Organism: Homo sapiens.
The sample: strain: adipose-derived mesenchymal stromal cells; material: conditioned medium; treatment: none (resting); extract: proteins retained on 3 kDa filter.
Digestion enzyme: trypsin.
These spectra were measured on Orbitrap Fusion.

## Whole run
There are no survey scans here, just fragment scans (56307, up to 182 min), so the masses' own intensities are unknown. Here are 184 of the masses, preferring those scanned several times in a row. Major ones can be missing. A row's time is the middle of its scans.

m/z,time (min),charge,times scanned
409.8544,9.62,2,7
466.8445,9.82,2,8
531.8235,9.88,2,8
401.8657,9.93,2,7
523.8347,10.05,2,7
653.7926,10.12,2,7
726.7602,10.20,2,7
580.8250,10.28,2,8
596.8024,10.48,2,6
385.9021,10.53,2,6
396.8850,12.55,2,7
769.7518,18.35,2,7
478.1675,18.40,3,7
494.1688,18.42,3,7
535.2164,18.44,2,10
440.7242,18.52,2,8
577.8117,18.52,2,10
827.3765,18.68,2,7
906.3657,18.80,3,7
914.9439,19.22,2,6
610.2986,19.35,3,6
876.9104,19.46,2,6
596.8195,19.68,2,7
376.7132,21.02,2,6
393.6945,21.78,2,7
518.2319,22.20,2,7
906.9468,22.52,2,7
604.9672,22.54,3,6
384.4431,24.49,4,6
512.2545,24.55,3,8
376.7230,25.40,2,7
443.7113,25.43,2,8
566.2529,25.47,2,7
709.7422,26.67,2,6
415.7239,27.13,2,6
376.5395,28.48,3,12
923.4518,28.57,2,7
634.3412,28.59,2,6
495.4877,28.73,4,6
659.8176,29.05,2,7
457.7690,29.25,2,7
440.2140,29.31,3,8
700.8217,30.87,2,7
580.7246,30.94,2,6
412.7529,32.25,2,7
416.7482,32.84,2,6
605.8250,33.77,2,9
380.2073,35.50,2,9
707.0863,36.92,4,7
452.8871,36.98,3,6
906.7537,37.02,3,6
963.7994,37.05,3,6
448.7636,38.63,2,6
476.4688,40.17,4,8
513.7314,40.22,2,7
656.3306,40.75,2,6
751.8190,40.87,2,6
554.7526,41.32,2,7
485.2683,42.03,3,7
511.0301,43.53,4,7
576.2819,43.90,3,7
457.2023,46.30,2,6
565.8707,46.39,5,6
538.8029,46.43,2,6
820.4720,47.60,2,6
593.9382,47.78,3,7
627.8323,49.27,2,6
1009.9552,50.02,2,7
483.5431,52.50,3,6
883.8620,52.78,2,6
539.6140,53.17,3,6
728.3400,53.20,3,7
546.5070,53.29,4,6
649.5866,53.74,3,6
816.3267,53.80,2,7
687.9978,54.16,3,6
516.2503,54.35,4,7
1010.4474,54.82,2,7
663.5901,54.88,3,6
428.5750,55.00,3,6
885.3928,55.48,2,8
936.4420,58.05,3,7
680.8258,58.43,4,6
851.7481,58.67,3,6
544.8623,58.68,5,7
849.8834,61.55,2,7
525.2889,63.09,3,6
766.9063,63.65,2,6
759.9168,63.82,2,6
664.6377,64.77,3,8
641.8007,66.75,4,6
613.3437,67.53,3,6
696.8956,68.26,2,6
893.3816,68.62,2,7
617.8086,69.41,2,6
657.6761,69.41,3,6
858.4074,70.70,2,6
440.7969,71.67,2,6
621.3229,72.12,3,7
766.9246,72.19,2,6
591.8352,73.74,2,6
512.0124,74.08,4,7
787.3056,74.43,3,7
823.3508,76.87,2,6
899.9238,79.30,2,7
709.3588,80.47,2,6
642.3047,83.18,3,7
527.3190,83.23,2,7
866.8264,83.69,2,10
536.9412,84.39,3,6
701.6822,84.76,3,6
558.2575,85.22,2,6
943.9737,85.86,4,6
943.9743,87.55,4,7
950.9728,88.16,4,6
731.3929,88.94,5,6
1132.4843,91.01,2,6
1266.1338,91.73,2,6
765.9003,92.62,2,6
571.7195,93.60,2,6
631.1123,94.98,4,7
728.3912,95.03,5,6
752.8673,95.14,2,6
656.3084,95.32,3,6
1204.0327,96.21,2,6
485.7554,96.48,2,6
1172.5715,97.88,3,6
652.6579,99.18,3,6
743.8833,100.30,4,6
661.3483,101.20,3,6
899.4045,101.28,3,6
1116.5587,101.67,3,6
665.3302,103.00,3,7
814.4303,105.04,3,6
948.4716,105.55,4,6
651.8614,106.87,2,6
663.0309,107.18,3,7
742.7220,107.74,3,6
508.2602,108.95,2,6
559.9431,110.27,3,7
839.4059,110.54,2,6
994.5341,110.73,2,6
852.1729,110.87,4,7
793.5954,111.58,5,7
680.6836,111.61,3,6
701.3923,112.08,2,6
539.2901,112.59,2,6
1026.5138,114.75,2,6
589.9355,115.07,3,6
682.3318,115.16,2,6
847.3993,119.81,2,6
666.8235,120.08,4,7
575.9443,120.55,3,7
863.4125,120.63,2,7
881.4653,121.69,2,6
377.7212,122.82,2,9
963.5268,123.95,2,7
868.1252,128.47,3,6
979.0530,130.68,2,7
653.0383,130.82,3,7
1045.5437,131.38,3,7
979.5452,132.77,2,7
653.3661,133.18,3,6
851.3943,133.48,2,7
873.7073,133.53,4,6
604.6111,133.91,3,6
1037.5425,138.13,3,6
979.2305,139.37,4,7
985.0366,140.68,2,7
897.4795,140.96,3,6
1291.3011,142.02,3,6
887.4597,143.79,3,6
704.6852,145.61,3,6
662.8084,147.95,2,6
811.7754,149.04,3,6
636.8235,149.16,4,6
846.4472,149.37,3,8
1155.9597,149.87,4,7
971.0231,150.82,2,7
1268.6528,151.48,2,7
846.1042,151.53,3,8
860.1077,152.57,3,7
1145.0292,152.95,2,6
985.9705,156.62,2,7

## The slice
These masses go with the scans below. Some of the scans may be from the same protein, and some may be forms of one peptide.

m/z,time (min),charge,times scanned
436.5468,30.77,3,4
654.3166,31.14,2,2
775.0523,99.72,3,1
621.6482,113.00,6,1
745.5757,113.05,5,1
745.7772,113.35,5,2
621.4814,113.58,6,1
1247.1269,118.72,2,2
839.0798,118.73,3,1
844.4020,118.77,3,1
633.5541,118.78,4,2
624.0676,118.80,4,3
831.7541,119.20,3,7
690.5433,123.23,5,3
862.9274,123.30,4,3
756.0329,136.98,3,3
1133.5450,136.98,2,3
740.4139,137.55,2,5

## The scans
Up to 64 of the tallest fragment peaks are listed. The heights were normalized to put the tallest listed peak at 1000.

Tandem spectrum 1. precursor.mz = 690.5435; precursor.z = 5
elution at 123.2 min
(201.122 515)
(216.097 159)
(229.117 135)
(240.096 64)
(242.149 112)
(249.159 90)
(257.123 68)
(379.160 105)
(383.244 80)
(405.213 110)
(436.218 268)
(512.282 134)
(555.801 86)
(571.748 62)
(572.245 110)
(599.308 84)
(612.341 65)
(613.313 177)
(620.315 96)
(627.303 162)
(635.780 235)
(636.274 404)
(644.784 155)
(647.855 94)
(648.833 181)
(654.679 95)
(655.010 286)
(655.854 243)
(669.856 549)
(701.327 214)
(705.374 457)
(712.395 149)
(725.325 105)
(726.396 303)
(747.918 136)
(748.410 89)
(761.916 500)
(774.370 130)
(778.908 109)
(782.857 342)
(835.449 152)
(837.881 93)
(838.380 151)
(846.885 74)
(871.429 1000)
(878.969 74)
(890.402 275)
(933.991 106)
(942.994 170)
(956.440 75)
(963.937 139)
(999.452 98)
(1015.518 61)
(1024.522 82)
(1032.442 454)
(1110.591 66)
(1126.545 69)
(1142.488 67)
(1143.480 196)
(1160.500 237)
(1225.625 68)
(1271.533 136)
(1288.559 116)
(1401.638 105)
Potential peptides:
#1 DLGEEHFKGLVLIAFSQYLQQC[Carboxymethyl]PFDEHVK (prob. 0.99)
Peak identities: 383.24 (y3) | 512.28 (y4) | 627.30 (y5) | 774.37 (y6) | 871.43 (y7) | 436.22 (y7^2) | 1032.44 (y8) | 1160.50 (y9) | 1288.56 (y10) | 644.78 (y10^2) | 1401.64 (y11) | 701.33 (y11^2) | 782.86 (y12^2) | 846.89 (y13^2) | 890.40 (y14^2) | 963.94 (y15^2) | 999.45 (y16^2) | 229.12 (b2) | 956.44 (b8) | 1126.55 (b10) | 1225.63 (b11) | 613.31 (b11^2) | 669.86 (b12^2) | 726.40 (b13^2) | 761.92 (b14^2) | 835.45 (b15^2) | 878.97 (b16^2) | 942.99 (b17^2) | 1024.52 (b18^2) | 1142.49 (y9-H2O) | 1143.48 (y9-NH3) | 571.75 (y9-H2O^2) | 572.25 (y9-NH3^2) | 1271.53 (y10-NH3) | 635.78 (y10-H2O^2) | 636.27 (y10-NH3^2) | 837.88 (y13-H2O^2) | 838.38 (y13-NH3^2) | 933.99 (b17-H2O^2) | 1015.52 (b18-H2O^2) | 201.12 (a2) | 216.10 (internal SQ) | 242.15 (internal LQ) | 257.12 (internal QQ) | 379.16 (internal SQY) | 405.21 (internal QYL) | 725.33 (internal PFDEHV)

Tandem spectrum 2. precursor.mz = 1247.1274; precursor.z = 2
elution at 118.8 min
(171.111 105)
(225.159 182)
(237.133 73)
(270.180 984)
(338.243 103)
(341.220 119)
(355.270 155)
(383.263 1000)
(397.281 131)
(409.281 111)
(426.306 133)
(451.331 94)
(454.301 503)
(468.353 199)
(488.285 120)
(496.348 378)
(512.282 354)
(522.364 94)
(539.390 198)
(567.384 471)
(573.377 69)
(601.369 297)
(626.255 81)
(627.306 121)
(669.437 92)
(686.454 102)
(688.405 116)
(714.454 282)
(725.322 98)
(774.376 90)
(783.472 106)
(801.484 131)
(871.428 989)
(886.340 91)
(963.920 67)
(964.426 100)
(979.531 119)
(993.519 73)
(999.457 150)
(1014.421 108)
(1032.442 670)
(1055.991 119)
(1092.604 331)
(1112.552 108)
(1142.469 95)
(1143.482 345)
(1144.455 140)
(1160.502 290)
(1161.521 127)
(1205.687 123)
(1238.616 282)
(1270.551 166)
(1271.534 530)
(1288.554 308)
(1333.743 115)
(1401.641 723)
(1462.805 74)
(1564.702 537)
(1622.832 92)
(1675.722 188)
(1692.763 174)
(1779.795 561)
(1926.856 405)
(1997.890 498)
Against scan 1, this peptide measures about 955.44 Da lighter. Shared peaks include that scan's y5, y6, y7, y8, y9, y10, y11 and y16^2. Shifted by that mass: that scan's b11 to 270.18 (b3 here).
Potential peptides:
#1 GLVLIAFSQYLQQC[Carboxymethyl]PFDEHVK (prob. 0.99)
Peak identities: 512.28 (y4) | 627.31 (y5) | 774.38 (y6) | 871.43 (y7) | 1032.44 (y8) | 1160.50 (y9) | 1288.55 (y10) | 1401.64 (y11) | 1564.70 (y12) | 1692.76 (y13) | 1779.80 (y14) | 1926.86 (y15) | 1997.89 (y16) | 999.46 (y16^2) | 1055.99 (y17^2) | 171.11 (b2) | 270.18 (b3) | 383.26 (b4) | 496.35 (b5) | 567.38 (b6) | 714.45 (b7) | 801.48 (b8) | 1092.60 (b10) | 1205.69 (b11) | 1333.74 (b12) | 1622.83 (b14) | 1014.42 (y8-H2O) | 1143.48 (y9-NH3) | 1270.55 (y10-H2O) | 1271.53 (y10-NH3) | 1675.72 (y13-NH3) | 783.47 (b8-H2O) | 355.27 (a4) | 468.35 (a5) | 539.39 (a6) | 686.45 (a7) | 1238.62 (precursor-NH3^2) | 237.13 (internal HV) | 397.28 (internal VLIA) | 626.26 (internal PFDEH) | 725.32 (internal PFDEHV)

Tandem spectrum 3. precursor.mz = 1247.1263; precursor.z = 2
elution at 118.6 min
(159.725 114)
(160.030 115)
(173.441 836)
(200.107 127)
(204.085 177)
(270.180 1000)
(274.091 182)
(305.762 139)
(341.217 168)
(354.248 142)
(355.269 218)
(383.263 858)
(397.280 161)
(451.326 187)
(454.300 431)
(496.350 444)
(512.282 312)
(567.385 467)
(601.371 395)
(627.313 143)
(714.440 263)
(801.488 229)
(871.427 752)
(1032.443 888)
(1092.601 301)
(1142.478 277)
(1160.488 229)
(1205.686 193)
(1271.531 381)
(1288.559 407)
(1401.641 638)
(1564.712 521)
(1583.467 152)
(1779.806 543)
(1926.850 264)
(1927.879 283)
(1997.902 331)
The same precursor as scan 2 and at about the same time. Recurring here: scan 2's y8, y9, y10, y11, y12, y14, y15 and y16.
Potential peptides:
#1 GLVLIAFSQYLQQC[Carboxymethyl]PFDEHVK (prob. 0.99)
Peak identities: 512.28 (y4) | 627.31 (y5) | 871.43 (y7) | 1032.44 (y8) | 1160.49 (y9) | 1288.56 (y10) | 1401.64 (y11) | 1564.71 (y12) | 1779.81 (y14) | 1926.85 (y15) | 1997.90 (y16) | 270.18 (b3) | 383.26 (b4) | 496.35 (b5) | 567.39 (b6) | 801.49 (b8) | 1092.60 (b10) | 1205.69 (b11) | 1142.48 (y9-H2O) | 1271.53 (y10-NH3) | 355.27 (a4) | 397.28 (internal VLIA)

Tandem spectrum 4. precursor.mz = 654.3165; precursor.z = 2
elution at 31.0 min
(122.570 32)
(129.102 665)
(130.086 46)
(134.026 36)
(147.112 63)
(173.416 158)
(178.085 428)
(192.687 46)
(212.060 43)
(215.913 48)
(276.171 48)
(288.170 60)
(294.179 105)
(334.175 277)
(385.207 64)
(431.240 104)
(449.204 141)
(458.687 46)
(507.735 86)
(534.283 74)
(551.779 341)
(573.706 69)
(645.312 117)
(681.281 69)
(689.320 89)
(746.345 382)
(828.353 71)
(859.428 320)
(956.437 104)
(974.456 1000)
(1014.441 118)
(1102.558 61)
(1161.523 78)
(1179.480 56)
Potential peptides: none found

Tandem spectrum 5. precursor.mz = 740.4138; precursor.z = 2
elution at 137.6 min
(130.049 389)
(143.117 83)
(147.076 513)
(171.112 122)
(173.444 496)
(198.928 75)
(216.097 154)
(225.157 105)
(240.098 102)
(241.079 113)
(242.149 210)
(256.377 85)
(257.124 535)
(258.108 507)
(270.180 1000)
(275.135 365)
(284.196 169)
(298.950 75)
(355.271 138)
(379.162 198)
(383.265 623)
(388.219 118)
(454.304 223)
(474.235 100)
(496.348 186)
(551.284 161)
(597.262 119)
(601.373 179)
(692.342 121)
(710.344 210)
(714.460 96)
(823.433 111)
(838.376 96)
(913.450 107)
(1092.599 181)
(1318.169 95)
Against scan 3, this peptide measures about 1013.42 Da lighter. The peaks in common include that scan's b3, b4, b5 and b10. Shifted by that mass: that scan's y10 to 275.14 (y2 here), y11 to 388.22 (y3 here), y12 to 551.28 (y4 here).
Potential peptides:
#1 GLVLIAFSQYLQQ (prob. 0.99)
Peak identities: 147.08 (y1) | 275.14 (y2) | 388.22 (y3) | 551.28 (y4) | 913.45 (y7) | 171.11 (b2) | 270.18 (b3) | 383.27 (b4) | 496.35 (b5) | 714.46 (b7) | 1092.60 (b10) | 130.05 (y1-NH3) | 257.12 (y2-H2O) | 258.11 (y2-NH3) | 143.12 (a2) | 355.27 (a4) | 216.10 (internal SQ) | 242.15 (internal LQ) | 379.16 (internal SQY)

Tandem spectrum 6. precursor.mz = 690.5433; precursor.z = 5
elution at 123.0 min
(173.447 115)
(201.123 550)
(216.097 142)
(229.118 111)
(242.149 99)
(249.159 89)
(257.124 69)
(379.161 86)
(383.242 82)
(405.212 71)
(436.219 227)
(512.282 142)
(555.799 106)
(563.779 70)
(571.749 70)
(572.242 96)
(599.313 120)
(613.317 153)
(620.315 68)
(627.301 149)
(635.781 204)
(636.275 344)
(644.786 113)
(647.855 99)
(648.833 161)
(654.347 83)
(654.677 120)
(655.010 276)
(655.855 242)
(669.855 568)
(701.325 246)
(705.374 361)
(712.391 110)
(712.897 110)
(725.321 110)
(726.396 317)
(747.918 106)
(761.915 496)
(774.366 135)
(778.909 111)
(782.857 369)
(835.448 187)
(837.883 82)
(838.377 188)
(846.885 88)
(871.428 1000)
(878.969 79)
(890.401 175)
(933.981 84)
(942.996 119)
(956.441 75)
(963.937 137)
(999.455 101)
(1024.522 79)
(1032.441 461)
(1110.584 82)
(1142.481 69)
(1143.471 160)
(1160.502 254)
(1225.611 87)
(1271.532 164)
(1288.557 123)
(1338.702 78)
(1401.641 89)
The same precursor as scan 1 and at about the same time. Shared peaks include scan 1's y10^2, y11, y11^2, y12^2, y13^2, y14^2, y15^2 and y16^2.
Potential peptides:
#1 DLGEEHFKGLVLIAFSQYLQQC[Carboxymethyl]PFDEHVK (prob. 0.99)
Peak identities: 383.24 (y3) | 512.28 (y4) | 627.30 (y5) | 871.43 (y7) | 436.22 (y7^2) | 1032.44 (y8) | 1160.50 (y9) | 1288.56 (y10) | 644.79 (y10^2) | 1401.64 (y11) | 701.33 (y11^2) | 782.86 (y12^2) | 846.89 (y13^2) | 890.40 (y14^2) | 963.94 (y15^2) | 999.46 (y16^2) | 229.12 (b2) | 956.44 (b8) | 563.78 (b10^2) | 1225.61 (b11) | 613.32 (b11^2) | 1338.70 (b12) | 669.86 (b12^2) | 726.40 (b13^2) | 761.92 (b14^2) | 835.45 (b15^2) | 878.97 (b16^2) | 943.00 (b17^2) | 1024.52 (b18^2) | 1142.48 (y9-H2O) | 1143.47 (y9-NH3) | 571.75 (y9-H2O^2) | 572.24 (y9-NH3^2) | 1271.53 (y10-NH3) | 635.78 (y10-H2O^2) | 636.28 (y10-NH3^2) | 837.88 (y13-H2O^2) | 838.38 (y13-NH3^2) | 933.98 (b17-H2O^2) | 201.12 (a2) | 216.10 (internal SQ) | 242.15 (internal LQ) | 257.12 (internal QQ) | 379.16 (internal SQY) | 405.21 (internal QYL) | 725.32 (internal PFDEHV)

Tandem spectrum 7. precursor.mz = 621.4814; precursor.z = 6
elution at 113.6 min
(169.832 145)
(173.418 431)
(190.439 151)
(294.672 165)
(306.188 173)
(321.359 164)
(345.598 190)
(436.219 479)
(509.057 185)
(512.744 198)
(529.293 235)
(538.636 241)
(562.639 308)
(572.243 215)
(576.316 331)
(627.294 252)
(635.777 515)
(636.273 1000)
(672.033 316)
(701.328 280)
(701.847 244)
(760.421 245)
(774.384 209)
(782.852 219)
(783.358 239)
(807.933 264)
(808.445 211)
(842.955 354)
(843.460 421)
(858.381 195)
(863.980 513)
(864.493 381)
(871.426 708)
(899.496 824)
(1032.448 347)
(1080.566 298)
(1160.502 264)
Against scan 1, the neutral mass is about 275.16 Da heavier. The peaks in common include scan 1's y6, y7, y7^2, y8, y9, y11^2 and y12^2. Moved by the same mass, divided by the ion's charge: that scan's b13^2 to 863.98 (b15^2 here), b14^2 to 899.50 (b16^2 here), b17^2 to 1080.57 (b19^2 here).
Potential peptides:
#1 FKDLGEEHFKGLVLIAFSQYLQQC[Carboxymethyl]PFDEHVK (prob. 0.90)
Peak identities: 774.38 (y6) | 871.43 (y7) | 436.22 (y7^2) | 1032.45 (y8) | 1160.50 (y9) | 701.33 (y11^2) | 782.85 (y12^2) | 538.64 (b14^3) | 863.98 (b15^2) | 576.32 (b15^3) | 899.50 (b16^2) | 1080.57 (b19^2) | 572.24 (y9-NH3^2) | 635.78 (y10-H2O^2) | 636.27 (y10-NH3^2) | 783.36 (y12^2 M+1)

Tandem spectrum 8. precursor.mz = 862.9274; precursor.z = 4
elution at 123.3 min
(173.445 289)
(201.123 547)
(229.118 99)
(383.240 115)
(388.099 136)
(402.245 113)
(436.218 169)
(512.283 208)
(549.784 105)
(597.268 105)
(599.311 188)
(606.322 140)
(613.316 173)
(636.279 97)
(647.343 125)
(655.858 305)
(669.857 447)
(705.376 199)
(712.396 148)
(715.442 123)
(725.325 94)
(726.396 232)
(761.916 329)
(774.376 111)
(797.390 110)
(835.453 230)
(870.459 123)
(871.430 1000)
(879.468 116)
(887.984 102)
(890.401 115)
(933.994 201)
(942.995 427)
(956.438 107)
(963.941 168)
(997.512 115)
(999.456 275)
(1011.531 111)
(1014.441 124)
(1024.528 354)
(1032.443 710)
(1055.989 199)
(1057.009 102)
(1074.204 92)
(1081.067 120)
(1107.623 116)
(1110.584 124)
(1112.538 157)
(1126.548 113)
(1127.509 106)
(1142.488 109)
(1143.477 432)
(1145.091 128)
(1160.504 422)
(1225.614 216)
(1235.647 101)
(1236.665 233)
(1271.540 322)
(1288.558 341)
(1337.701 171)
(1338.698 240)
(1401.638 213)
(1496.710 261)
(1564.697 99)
The same neutral mass as scan 6, at another charge and at about the same time. Recurring here: scan 6's y7^2, y8, y9, y10, y11, y14^2, y15^2 and y16^2.
Potential peptides:
#1 DLGEEHFKGLVLIAFSQYLQQC[Carboxymethyl]PFDEHVK (prob. 0.99)
Peak identities: 383.24 (y3) | 512.28 (y4) | 774.38 (y6) | 871.43 (y7) | 436.22 (y7^2) | 1032.44 (y8) | 1160.50 (y9) | 1288.56 (y10) | 1401.64 (y11) | 1564.70 (y12) | 890.40 (y14^2) | 963.94 (y15^2) | 999.46 (y16^2) | 1055.99 (y17^2) | 1112.54 (y18^2) | 1074.20 (y27^3) | 229.12 (b2) | 956.44 (b8) | 1126.55 (b10) | 1225.61 (b11) | 613.32 (b11^2) | 1338.70 (b12) | 669.86 (b12^2) | 726.40 (b13^2) | 761.92 (b14^2) | 835.45 (b15^2) | 943.00 (b17^2) | 1024.53 (b18^2) | 1081.07 (b19^2) | 1145.09 (b20^2) | 1014.44 (y8-H2O) | 1142.49 (y9-H2O) | 1143.48 (y9-NH3) | 1271.54 (y10-NH3) | 636.28 (y10-NH3^2) | 870.46 (b16-NH3^2) | 933.99 (b17-H2O^2) | 201.12 (a2) | 725.33 (internal PFDEHV)

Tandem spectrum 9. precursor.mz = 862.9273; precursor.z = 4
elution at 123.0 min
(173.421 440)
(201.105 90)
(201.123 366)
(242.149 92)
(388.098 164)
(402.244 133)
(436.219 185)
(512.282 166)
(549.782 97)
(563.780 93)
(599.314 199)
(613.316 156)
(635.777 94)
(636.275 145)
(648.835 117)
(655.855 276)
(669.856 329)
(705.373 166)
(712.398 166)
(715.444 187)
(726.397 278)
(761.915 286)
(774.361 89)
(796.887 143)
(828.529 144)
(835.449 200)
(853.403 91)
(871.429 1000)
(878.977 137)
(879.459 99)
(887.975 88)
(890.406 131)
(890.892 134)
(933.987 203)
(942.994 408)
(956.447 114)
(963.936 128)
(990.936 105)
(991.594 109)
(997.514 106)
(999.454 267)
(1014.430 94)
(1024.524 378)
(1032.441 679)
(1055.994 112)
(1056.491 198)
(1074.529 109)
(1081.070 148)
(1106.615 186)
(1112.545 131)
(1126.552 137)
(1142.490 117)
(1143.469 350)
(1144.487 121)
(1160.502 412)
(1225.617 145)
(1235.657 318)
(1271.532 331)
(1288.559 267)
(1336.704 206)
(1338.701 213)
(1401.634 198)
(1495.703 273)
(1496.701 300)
The same neutral mass as scan 6, at another charge and at about the same time. The peaks in common include scan 6's y7^2, y8, y9, y10, y11, y14^2, y15^2 and y16^2.
Potential peptides:
#1 DLGEEHFKGLVLIAFSQYLQQC[Carboxymethyl]PFDEHVK (prob. 0.99)
Peak identities: 512.28 (y4) | 871.43 (y7) | 436.22 (y7^2) | 1032.44 (y8) | 1160.50 (y9) | 1288.56 (y10) | 1401.63 (y11) | 890.41 (y14^2) | 963.94 (y15^2) | 999.45 (y16^2) | 1055.99 (y17^2) | 1112.55 (y18^2) | 956.45 (b8) | 1126.55 (b10) | 563.78 (b10^2) | 1225.62 (b11) | 613.32 (b11^2) | 1338.70 (b12) | 669.86 (b12^2) | 726.40 (b13^2) | 761.92 (b14^2) | 835.45 (b15^2) | 942.99 (b17^2) | 1024.52 (b18^2) | 1081.07 (b19^2) | 1014.43 (y8-H2O) | 1142.49 (y9-H2O) | 1143.47 (y9-NH3) | 1271.53 (y10-NH3) | 635.78 (y10-H2O^2) | 636.28 (y10-NH3^2) | 990.94 (y16-NH3^2) | 933.99 (b17-H2O^2) | 201.12 (a2) | 242.15 (internal LQ) | 1056.49 (y17^2 M+1)

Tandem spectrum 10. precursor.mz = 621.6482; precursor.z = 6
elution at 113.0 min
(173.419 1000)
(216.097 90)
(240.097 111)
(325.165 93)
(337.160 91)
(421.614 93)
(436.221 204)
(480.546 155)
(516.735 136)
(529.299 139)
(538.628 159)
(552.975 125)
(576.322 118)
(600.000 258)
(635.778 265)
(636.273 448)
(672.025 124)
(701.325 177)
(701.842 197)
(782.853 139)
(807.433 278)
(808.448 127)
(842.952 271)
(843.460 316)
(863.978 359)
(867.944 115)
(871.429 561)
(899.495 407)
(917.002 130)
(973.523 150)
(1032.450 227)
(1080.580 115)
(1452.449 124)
Potential peptides:
#1 FKDLGEEHFKGLVLIAFSQYLQQC[Carboxymethyl]PFDEHVK isolated at M+1 (prob. 0.60)
Peak identities: 871.43 (y7) | 436.22 (y7^2) | 1032.45 (y8) | 701.33 (y11^2) | 782.85 (y12^2) | 807.43 (b14^2) | 538.63 (b14^3) | 863.98 (b15^2) | 576.32 (b15^3) | 899.50 (b16^2) | 600.00 (b16^3) | 1080.58 (b19^2) | 635.78 (y10-H2O^2) | 636.27 (y10-NH3^2) | 337.16 (b6-NH3^2) | 216.10 (internal SQ)

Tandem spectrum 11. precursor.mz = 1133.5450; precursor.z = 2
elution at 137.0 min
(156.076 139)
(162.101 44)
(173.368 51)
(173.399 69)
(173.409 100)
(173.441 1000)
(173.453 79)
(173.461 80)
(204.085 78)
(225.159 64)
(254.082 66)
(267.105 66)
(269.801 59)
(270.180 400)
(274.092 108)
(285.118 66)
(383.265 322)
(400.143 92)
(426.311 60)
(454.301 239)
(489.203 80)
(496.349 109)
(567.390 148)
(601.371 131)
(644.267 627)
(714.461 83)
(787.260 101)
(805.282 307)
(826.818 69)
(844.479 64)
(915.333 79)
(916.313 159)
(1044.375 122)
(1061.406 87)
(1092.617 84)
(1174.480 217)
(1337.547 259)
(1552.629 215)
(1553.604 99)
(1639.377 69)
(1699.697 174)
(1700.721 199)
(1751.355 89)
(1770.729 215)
Compared with scan 3, the neutral mass is about 227.16 Da lighter. The peaks in common include scan 3's b3, b4, b5, b6 and b10. Moved by the same mass: scan 3's y4 to 285.12 (y2 here), y5 to 400.14 (y3 here), y7 to 644.27 (y5 here), y8 to 805.28 (y6 here), y10 to 1061.41 (y8 here).
Potential peptides:
#1 GLVLIAFSQYLQQC[Carboxymethyl]PFDEH (prob. 0.99)
Peak identities: 156.08 (y1) | 285.12 (y2) | 400.14 (y3) | 644.27 (y5) | 805.28 (y6) | 1061.41 (y8) | 1174.48 (y9) | 1337.55 (y10) | 1552.63 (y12) | 1699.70 (y13) | 1770.73 (y14) | 270.18 (b3) | 383.27 (b4) | 496.35 (b5) | 567.39 (b6) | 714.46 (b7) | 1092.62 (b10) | 267.11 (y2-H2O) | 787.26 (y6-H2O) | 915.33 (y7-H2O) | 916.31 (y7-NH3) | 1044.38 (y8-NH3)

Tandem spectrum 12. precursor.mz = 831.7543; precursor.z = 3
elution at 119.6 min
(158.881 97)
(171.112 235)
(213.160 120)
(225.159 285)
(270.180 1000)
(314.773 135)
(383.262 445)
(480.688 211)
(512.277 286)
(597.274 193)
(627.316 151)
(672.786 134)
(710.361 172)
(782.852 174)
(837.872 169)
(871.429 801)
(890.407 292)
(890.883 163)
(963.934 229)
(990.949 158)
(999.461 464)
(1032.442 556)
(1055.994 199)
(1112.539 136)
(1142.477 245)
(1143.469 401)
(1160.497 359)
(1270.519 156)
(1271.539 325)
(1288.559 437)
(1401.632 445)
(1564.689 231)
Same neutral mass as scan 2, at another charge. Recurring here: that scan's y7, y8, y9, y10, y11, y12, y16^2 and y17^2.
Potential peptides:
#1 GLVLIAFSQYLQQC[Carboxymethyl]PFDEHVK (prob. 0.99)
Peak identities: 512.28 (y4) | 627.32 (y5) | 871.43 (y7) | 1032.44 (y8) | 1160.50 (y9) | 1288.56 (y10) | 1401.63 (y11) | 1564.69 (y12) | 782.85 (y12^2) | 890.41 (y14^2) | 963.93 (y15^2) | 999.46 (y16^2) | 1055.99 (y17^2) | 1112.54 (y18^2) | 171.11 (b2) | 270.18 (b3) | 383.26 (b4) | 1142.48 (y9-H2O) | 1143.47 (y9-NH3) | 1271.54 (y10-NH3) | 837.87 (y13-H2O^2) | 990.95 (y16-NH3^2) | 213.16 (internal LV)

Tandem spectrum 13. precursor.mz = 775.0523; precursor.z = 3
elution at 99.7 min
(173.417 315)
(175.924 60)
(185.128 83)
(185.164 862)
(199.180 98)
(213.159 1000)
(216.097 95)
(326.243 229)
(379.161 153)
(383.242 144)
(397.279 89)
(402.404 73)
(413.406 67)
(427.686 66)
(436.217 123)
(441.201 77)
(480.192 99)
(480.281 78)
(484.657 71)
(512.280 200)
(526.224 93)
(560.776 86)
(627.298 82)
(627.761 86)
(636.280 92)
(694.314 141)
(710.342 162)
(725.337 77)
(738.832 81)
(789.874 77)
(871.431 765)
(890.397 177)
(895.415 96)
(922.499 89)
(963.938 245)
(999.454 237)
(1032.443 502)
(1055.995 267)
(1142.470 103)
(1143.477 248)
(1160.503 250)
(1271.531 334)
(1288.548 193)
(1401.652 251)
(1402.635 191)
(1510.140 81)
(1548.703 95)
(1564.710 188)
Against scan 3, this peptide measures about 170.10 Da lighter. Shared peaks include that scan's y4, y5, y7, y8, y9, y10, y11 and y12. Moved by the same mass: scan 3's b4 to 213.16 (b2 here), b5 to 326.24 (b3 here), b6 to 397.28 (b4 here), b10 to 922.50 (b8 here).
Potential peptides:
#1 VLIAFSQYLQQC[Carboxymethyl]PFDEHVK (prob. 0.99)
Peak identities: 383.24 (y3) | 512.28 (y4) | 627.30 (y5) | 871.43 (y7) | 436.22 (y7^2) | 1032.44 (y8) | 1160.50 (y9) | 1288.55 (y10) | 1401.65 (y11) | 1564.71 (y12) | 890.40 (y14^2) | 963.94 (y15^2) | 999.45 (y16^2) | 1056.00 (y17^2) | 213.16 (b2) | 326.24 (b3) | 397.28 (b4) | 922.50 (b8) | 1143.48 (y9-NH3) | 1271.53 (y10-NH3) | 636.28 (y10-NH3^2) | 185.16 (a2) | 185.13 (internal IA) | 216.10 (internal SQ) | 379.16 (internal SQY) | 526.22 (internal FSQY)

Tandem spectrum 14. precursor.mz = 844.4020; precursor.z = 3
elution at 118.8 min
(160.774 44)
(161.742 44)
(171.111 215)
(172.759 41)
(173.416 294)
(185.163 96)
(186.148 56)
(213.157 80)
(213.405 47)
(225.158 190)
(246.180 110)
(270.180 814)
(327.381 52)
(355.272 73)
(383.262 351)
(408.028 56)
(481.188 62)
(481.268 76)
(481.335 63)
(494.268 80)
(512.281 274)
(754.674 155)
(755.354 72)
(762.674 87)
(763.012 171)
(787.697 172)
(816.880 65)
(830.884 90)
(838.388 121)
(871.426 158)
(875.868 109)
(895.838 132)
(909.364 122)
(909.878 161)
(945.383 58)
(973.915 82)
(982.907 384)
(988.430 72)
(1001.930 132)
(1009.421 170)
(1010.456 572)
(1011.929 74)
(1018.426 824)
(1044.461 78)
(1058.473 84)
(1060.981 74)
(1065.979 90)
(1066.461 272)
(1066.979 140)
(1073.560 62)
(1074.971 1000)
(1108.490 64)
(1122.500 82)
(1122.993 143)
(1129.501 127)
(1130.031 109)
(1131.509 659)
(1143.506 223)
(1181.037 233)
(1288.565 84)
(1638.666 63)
Potential peptides: no reliable match

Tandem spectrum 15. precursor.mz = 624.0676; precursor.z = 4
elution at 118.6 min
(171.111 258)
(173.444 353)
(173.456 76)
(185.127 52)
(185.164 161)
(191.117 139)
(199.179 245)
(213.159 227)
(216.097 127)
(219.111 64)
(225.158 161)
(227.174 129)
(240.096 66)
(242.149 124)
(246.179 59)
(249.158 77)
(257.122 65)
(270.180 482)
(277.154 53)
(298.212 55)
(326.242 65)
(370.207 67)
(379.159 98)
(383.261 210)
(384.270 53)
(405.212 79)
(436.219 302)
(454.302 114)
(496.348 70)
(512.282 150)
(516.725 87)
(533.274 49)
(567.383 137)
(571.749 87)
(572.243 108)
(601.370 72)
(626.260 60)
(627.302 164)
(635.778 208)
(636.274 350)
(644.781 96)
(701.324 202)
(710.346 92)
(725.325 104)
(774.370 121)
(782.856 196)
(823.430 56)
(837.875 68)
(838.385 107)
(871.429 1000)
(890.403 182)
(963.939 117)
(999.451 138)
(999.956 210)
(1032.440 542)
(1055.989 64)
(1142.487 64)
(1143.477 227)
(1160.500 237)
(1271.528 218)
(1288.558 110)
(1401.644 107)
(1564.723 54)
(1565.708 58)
Same neutral mass as scan 12, in a different charge state. Recurring here: that scan's y10, y11, y12, y12^2, y14^2, y15^2, y16^2 and y17^2.
Potential peptides:
#1 GLVLIAFSQYLQQC[Carboxymethyl]PFDEHVK (prob. 0.99)
Peak identities: 246.18 (y2) | 512.28 (y4) | 627.30 (y5) | 774.37 (y6) | 871.43 (y7) | 436.22 (y7^2) | 1032.44 (y8) | 516.73 (y8^2) | 1160.50 (y9) | 1288.56 (y10) | 644.78 (y10^2) | 1401.64 (y11) | 701.32 (y11^2) | 1564.72 (y12) | 782.86 (y12^2) | 890.40 (y14^2) | 963.94 (y15^2) | 999.45 (y16^2) | 1055.99 (y17^2) | 171.11 (b2) | 270.18 (b3) | 383.26 (b4) | 496.35 (b5) | 567.38 (b6) | 1142.49 (y9-H2O) | 1143.48 (y9-NH3) | 571.75 (y9-H2O^2) | 572.24 (y9-NH3^2) | 1271.53 (y10-NH3) | 635.78 (y10-H2O^2) | 636.27 (y10-NH3^2) | 837.88 (y13-H2O^2) | 185.13 (internal IA) | 185.16 (internal LV-CO) | 191.12 (internal AF-CO) | 199.18 (internal LI-CO) | 213.16 (internal LV) | 216.10 (internal SQ) | 219.11 (internal AF) | 227.17 (internal LI) | 242.15 (internal LQ) | 249.16 (internal YL-CO) | 257.12 (internal QQ) | 277.15 (internal YL) | 298.21 (internal LIA) | 326.24 (internal LVL) | 370.21 (internal LQQ) | 379.16 (internal SQY) | 405.21 (internal QYL) | 533.27 (internal QYLQ) | 725.33 (internal PFDEHV) | 999.96 (y16^2 M+1)

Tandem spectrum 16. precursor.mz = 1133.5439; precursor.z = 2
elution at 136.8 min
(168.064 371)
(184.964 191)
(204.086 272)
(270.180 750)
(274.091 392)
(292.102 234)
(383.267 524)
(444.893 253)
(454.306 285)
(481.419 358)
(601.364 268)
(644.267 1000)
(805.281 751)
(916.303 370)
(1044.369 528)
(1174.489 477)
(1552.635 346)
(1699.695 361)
Same precursor as scan 11 and at about the same time. Shared peaks include scan 11's b3, b4, y5, y6, y9, y12 and y13.
Potential peptides:
#1 GLVLIAFSQYLQQC[Carboxymethyl]PFDEH (prob. 0.90)
Peak identities: 644.27 (y5) | 805.28 (y6) | 1174.49 (y9) | 1552.64 (y12) | 1699.70 (y13) | 270.18 (b3) | 383.27 (b4) | 916.30 (y7-NH3) | 1044.37 (y8-NH3)

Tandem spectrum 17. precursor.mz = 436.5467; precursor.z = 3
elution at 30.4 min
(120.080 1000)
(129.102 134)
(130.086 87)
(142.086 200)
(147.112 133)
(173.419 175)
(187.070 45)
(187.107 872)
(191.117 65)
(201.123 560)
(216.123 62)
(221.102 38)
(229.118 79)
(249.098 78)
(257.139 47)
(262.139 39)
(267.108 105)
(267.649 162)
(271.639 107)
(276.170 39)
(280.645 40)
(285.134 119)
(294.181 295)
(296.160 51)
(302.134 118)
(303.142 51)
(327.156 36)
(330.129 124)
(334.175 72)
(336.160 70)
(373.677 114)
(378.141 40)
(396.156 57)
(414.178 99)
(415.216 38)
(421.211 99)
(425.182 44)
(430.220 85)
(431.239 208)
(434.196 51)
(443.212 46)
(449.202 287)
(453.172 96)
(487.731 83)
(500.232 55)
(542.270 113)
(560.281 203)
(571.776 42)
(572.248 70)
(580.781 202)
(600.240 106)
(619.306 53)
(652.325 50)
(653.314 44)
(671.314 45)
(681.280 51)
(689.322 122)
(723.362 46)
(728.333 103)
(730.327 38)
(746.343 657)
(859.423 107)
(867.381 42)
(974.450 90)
Potential peptides:
#1 FK[Carboxymethyl]DLGEEHFK (prob. 0.75)
Peak identities: 147.11 (y1) | 294.18 (y2) | 431.24 (y3) | 216.12 (y3^2) | 560.28 (y4) | 280.65 (y4^2) | 689.32 (y5) | 746.34 (y6) | 373.68 (y6^2) | 859.42 (y7) | 430.22 (y7^2) | 974.45 (y8) | 487.73 (y8^2) | 580.78 (y9^2) | 334.18 (b2) | 449.20 (b3) | 619.31 (b5) | 129.10 (y1-H2O) | 130.09 (y1-NH3) | 276.17 (y2-H2O) | 542.27 (y4-H2O) | 271.64 (y4-H2O^2) | 671.31 (y5-H2O) | 336.16 (y5-H2O^2) | 728.33 (y6-H2O) | 571.78 (y9-H2O^2) | 421.21 (a3) | 187.07 (internal GE) | 201.12 (internal DL-CO) | 229.12 (internal DL) | 249.10 (internal EH-H2O) | 257.14 (internal HF-CO) | 267.11 (internal EH) | 285.13 (internal HF) | 302.13 (internal K[Carboxymethyl]D) | 414.18 (internal EHF) | 415.22 (internal K[Carboxymethyl]DL) | 453.17 (internal GEEH) | 120.08 (imm(F))

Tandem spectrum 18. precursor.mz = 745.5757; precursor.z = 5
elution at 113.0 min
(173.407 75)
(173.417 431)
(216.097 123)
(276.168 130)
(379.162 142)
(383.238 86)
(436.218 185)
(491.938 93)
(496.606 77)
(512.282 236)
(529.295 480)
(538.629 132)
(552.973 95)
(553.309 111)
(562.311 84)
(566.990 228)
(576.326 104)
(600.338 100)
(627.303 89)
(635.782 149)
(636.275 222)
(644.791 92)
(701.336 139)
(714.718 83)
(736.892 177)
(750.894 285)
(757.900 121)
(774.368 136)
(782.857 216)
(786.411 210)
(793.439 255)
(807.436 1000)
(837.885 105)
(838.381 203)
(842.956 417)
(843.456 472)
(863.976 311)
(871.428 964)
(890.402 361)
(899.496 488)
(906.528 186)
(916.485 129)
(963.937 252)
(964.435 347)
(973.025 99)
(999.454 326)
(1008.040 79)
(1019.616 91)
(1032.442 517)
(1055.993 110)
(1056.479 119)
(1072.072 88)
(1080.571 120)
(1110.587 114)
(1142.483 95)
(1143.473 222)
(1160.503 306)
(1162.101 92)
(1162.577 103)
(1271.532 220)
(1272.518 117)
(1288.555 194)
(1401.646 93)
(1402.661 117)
The same neutral mass as scan 7, at another charge. Recurring here: that scan's b16^2, b19^2, y6, y7, y7^2, y8, y9 and y12^2.
Potential peptides:
#1 FKDLGEEHFKGLVLIAFSQYLQQC[Carboxymethyl]PFDEHVK (prob. 0.99)
Peak identities: 383.24 (y3) | 512.28 (y4) | 627.30 (y5) | 774.37 (y6) | 871.43 (y7) | 436.22 (y7^2) | 1032.44 (y8) | 1160.50 (y9) | 1288.56 (y10) | 644.79 (y10^2) | 1401.65 (y11) | 782.86 (y12^2) | 890.40 (y14^2) | 963.94 (y15^2) | 999.45 (y16^2) | 1055.99 (y17^2) | 276.17 (b2) | 750.89 (b13^2) | 807.44 (b14^2) | 538.63 (b14^3) | 863.98 (b15^2) | 576.33 (b15^3) | 899.50 (b16^2) | 973.03 (b17^2) | 1080.57 (b19^2) | 1162.10 (b20^2) | 1142.48 (y9-H2O) | 1143.47 (y9-NH3) | 1271.53 (y10-NH3) | 635.78 (y10-H2O^2) | 636.28 (y10-NH3^2) | 837.89 (y13-H2O^2) | 838.38 (y13-NH3^2) | 1008.04 (b18-NH3^2) | 1072.07 (b19-NH3^2) | 216.10 (internal SQ) | 379.16 (internal SQY) | 964.44 (y15^2 M+1) | 1402.66 (y11 M+1)

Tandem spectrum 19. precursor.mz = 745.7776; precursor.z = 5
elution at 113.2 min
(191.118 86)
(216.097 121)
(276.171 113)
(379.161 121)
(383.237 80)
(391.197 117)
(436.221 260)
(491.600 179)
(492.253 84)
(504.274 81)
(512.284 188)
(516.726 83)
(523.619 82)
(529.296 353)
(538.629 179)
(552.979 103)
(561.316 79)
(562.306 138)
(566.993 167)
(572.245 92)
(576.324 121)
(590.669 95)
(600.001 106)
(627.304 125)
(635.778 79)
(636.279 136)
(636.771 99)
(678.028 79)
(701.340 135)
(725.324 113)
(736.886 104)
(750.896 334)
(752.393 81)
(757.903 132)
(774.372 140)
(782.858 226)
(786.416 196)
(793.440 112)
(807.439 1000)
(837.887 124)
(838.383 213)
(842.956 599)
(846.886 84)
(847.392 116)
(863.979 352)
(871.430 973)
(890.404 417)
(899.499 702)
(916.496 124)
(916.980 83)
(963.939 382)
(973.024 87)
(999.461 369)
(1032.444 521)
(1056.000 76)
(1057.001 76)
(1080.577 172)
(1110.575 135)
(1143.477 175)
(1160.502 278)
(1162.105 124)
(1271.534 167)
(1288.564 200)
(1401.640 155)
Potential peptides:
#1 FKDLGEEHFKGLVLIAFSQYLQQC[Carboxymethyl]PFDEHVK isolated at M+1 (prob. 0.99)
Peak identities: 383.24 (y3) | 512.28 (y4) | 627.30 (y5) | 774.37 (y6) | 871.43 (y7) | 436.22 (y7^2) | 1032.44 (y8) | 516.73 (y8^2) | 1160.50 (y9) | 1288.56 (y10) | 1401.64 (y11) | 782.86 (y12^2) | 846.89 (y13^2) | 890.40 (y14^2) | 963.94 (y15^2) | 999.46 (y16^2) | 1056.00 (y17^2) | 276.17 (b2) | 391.20 (b3) | 504.27 (b4) | 750.90 (b13^2) | 807.44 (b14^2) | 538.63 (b14^3) | 863.98 (b15^2) | 576.32 (b15^3) | 899.50 (b16^2) | 600.00 (b16^3) | 973.02 (b17^2) | 678.03 (b18^3) | 1080.58 (b19^2) | 1162.11 (b20^2) | 1143.48 (y9-NH3) | 572.25 (y9-NH3^2) | 1271.53 (y10-NH3) | 635.78 (y10-H2O^2) | 636.28 (y10-NH3^2) | 837.89 (y13-H2O^2) | 838.38 (y13-NH3^2) | 216.10 (internal SQ) | 379.16 (internal SQY) | 725.32 (internal PFDEHV) | 847.39 (y13^2 M+1)

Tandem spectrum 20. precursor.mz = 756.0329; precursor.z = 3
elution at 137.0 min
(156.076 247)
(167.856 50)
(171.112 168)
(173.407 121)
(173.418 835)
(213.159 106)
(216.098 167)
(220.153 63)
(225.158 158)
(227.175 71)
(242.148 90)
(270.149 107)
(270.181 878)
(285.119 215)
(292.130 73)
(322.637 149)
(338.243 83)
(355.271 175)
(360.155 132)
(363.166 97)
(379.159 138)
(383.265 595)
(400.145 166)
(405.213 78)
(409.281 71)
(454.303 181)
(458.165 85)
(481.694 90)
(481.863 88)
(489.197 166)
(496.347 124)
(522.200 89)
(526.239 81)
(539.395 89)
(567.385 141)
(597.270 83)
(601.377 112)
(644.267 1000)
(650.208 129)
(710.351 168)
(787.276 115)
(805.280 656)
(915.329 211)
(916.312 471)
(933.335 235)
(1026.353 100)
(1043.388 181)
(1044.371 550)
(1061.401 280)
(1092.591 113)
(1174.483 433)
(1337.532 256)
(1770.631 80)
Same neutral mass as scan 11, at another charge and at about the same time. Recurring here: that scan's y1, y2, y3, y5, y6, y8, y9 and y10.
Potential peptides:
#1 GLVLIAFSQYLQQC[Carboxymethyl]PFDEH (prob. 0.99)
Peak identities: 156.08 (y1) | 285.12 (y2) | 400.15 (y3) | 644.27 (y5) | 322.64 (y5^2) | 805.28 (y6) | 933.34 (y7) | 1061.40 (y8) | 1174.48 (y9) | 1337.53 (y10) | 171.11 (b2) | 270.18 (b3) | 383.27 (b4) | 496.35 (b5) | 567.39 (b6) | 787.28 (y6-H2O) | 915.33 (y7-H2O) | 916.31 (y7-NH3) | 458.17 (y7-H2O^2) | 1043.39 (y8-H2O) | 1044.37 (y8-NH3) | 522.20 (y8-H2O^2) | 355.27 (a4) | 213.16 (internal LV) | 216.10 (internal SQ) | 227.18 (internal LI) | 242.15 (internal LQ) | 292.13 (internal QY) | 360.16 (internal PFD) | 363.17 (internal FSQ) | 379.16 (internal SQY) | 405.21 (internal QYL) | 489.20 (internal PFDE)

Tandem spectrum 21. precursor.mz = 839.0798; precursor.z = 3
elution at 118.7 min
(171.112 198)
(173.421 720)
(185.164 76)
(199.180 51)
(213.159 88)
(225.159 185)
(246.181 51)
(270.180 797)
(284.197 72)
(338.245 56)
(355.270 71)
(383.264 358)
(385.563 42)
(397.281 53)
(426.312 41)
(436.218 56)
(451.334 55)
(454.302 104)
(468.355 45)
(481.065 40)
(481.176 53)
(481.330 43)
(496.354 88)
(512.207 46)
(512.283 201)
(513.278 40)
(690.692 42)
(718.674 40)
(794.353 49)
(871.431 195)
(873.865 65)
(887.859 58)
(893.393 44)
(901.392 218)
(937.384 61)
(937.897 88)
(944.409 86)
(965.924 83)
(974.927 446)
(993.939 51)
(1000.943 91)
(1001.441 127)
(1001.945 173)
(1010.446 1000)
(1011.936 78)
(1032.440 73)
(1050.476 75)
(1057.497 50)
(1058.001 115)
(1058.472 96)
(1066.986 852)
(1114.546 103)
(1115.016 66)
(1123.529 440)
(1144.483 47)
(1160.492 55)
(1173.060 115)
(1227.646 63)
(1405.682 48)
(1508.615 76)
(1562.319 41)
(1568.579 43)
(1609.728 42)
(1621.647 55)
Potential peptides: no reliable match

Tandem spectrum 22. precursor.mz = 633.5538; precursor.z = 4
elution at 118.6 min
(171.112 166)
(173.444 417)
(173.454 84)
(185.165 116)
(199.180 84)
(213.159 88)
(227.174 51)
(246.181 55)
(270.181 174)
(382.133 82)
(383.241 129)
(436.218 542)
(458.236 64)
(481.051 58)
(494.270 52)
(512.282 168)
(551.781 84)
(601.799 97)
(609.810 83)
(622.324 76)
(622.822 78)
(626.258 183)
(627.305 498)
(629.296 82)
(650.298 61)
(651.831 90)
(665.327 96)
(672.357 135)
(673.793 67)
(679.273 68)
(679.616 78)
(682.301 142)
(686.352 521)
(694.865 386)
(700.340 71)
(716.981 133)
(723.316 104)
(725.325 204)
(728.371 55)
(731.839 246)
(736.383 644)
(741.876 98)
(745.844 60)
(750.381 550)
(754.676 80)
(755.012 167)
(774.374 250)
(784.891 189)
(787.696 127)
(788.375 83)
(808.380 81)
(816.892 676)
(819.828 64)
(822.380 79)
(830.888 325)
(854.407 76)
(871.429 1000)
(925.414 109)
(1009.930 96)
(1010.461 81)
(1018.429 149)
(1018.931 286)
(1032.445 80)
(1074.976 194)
Potential peptides: unknown

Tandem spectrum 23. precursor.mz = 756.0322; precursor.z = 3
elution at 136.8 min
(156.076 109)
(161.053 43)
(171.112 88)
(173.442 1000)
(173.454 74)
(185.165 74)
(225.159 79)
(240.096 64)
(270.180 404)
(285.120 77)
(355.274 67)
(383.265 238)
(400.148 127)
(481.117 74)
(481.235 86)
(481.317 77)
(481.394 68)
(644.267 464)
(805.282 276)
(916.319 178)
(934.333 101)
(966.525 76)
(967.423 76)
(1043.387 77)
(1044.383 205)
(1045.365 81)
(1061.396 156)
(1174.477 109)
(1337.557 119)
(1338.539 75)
The same neutral mass as scan 11, in a different charge state and at about the same time. Shared peaks include scan 11's y1, y2, y3, y5, y6, y8, y9 and y10.
Potential peptides:
#1 GLVLIAFSQYLQQC[Carboxymethyl]PFDEH (prob. 0.99)
Peak identities: 156.08 (y1) | 285.12 (y2) | 400.15 (y3) | 644.27 (y5) | 805.28 (y6) | 1061.40 (y8) | 1174.48 (y9) | 1337.56 (y10) | 171.11 (b2) | 270.18 (b3) | 383.27 (b4) | 916.32 (y7-NH3) | 1043.39 (y8-H2O) | 1044.38 (y8-NH3)

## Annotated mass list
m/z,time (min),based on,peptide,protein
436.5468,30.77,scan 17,FK[Carboxymethyl]DLGEEHFK (uncertain),"ALB of Bos taurus, a contaminant, if the peptide is right"
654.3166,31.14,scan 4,no label,-
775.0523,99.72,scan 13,VLIAFSQYLQQC[Carboxymethyl]PFDEHVK,"ALB of Bos taurus, a contaminant"
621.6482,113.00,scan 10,FKDLGEEHFKGLVLIAFSQYLQQC[Carboxymethyl]PFDEHVK isolated at M+1 (uncertain),"ALB of Bos taurus, a contaminant, if the peptide is right"
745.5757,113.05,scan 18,FKDLGEEHFKGLVLIAFSQYLQQC[Carboxymethyl]PFDEHVK,"ALB of Bos taurus, a contaminant"
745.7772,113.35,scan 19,FKDLGEEHFKGLVLIAFSQYLQQC[Carboxymethyl]PFDEHVK isolated at M+1,"ALB of Bos taurus, a contaminant"
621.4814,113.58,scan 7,FKDLGEEHFKGLVLIAFSQYLQQC[Carboxymethyl]PFDEHVK,"ALB of Bos taurus, a contaminant"
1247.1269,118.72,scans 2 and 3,GLVLIAFSQYLQQC[Carboxymethyl]PFDEHVK,"ALB of Bos taurus, a contaminant"
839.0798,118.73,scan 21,no label,-
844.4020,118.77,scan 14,no label,-
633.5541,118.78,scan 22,no label,-
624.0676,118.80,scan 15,GLVLIAFSQYLQQC[Carboxymethyl]PFDEHVK,"ALB of Bos taurus, a contaminant"
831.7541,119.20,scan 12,GLVLIAFSQYLQQC[Carboxymethyl]PFDEHVK,"ALB of Bos taurus, a contaminant"
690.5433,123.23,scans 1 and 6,DLGEEHFKGLVLIAFSQYLQQC[Carboxymethyl]PFDEHVK,"ALB of Bos taurus, a contaminant"
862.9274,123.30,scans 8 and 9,DLGEEHFKGLVLIAFSQYLQQC[Carboxymethyl]PFDEHVK,"ALB of Bos taurus, a contaminant"
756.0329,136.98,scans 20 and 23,GLVLIAFSQYLQQC[Carboxymethyl]PFDEH,"ALB of Bos taurus, a contaminant"
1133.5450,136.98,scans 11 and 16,GLVLIAFSQYLQQC[Carboxymethyl]PFDEH,"ALB of Bos taurus, a contaminant"
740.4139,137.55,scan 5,GLVLIAFSQYLQQ,"ALB of Bos taurus, a contaminant"

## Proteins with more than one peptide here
- Scans 1, 2, 3, 5, 6, 7, 8, 9, 11, 12, 13, 15, 16, 18, 19, 20 and 23: 6 peptides of Albumin (ALB, P02769, Bos taurus), a common contaminant. These scans cover residues 35-65 of its 607 residues. Scans 10 and 17 may belong here too.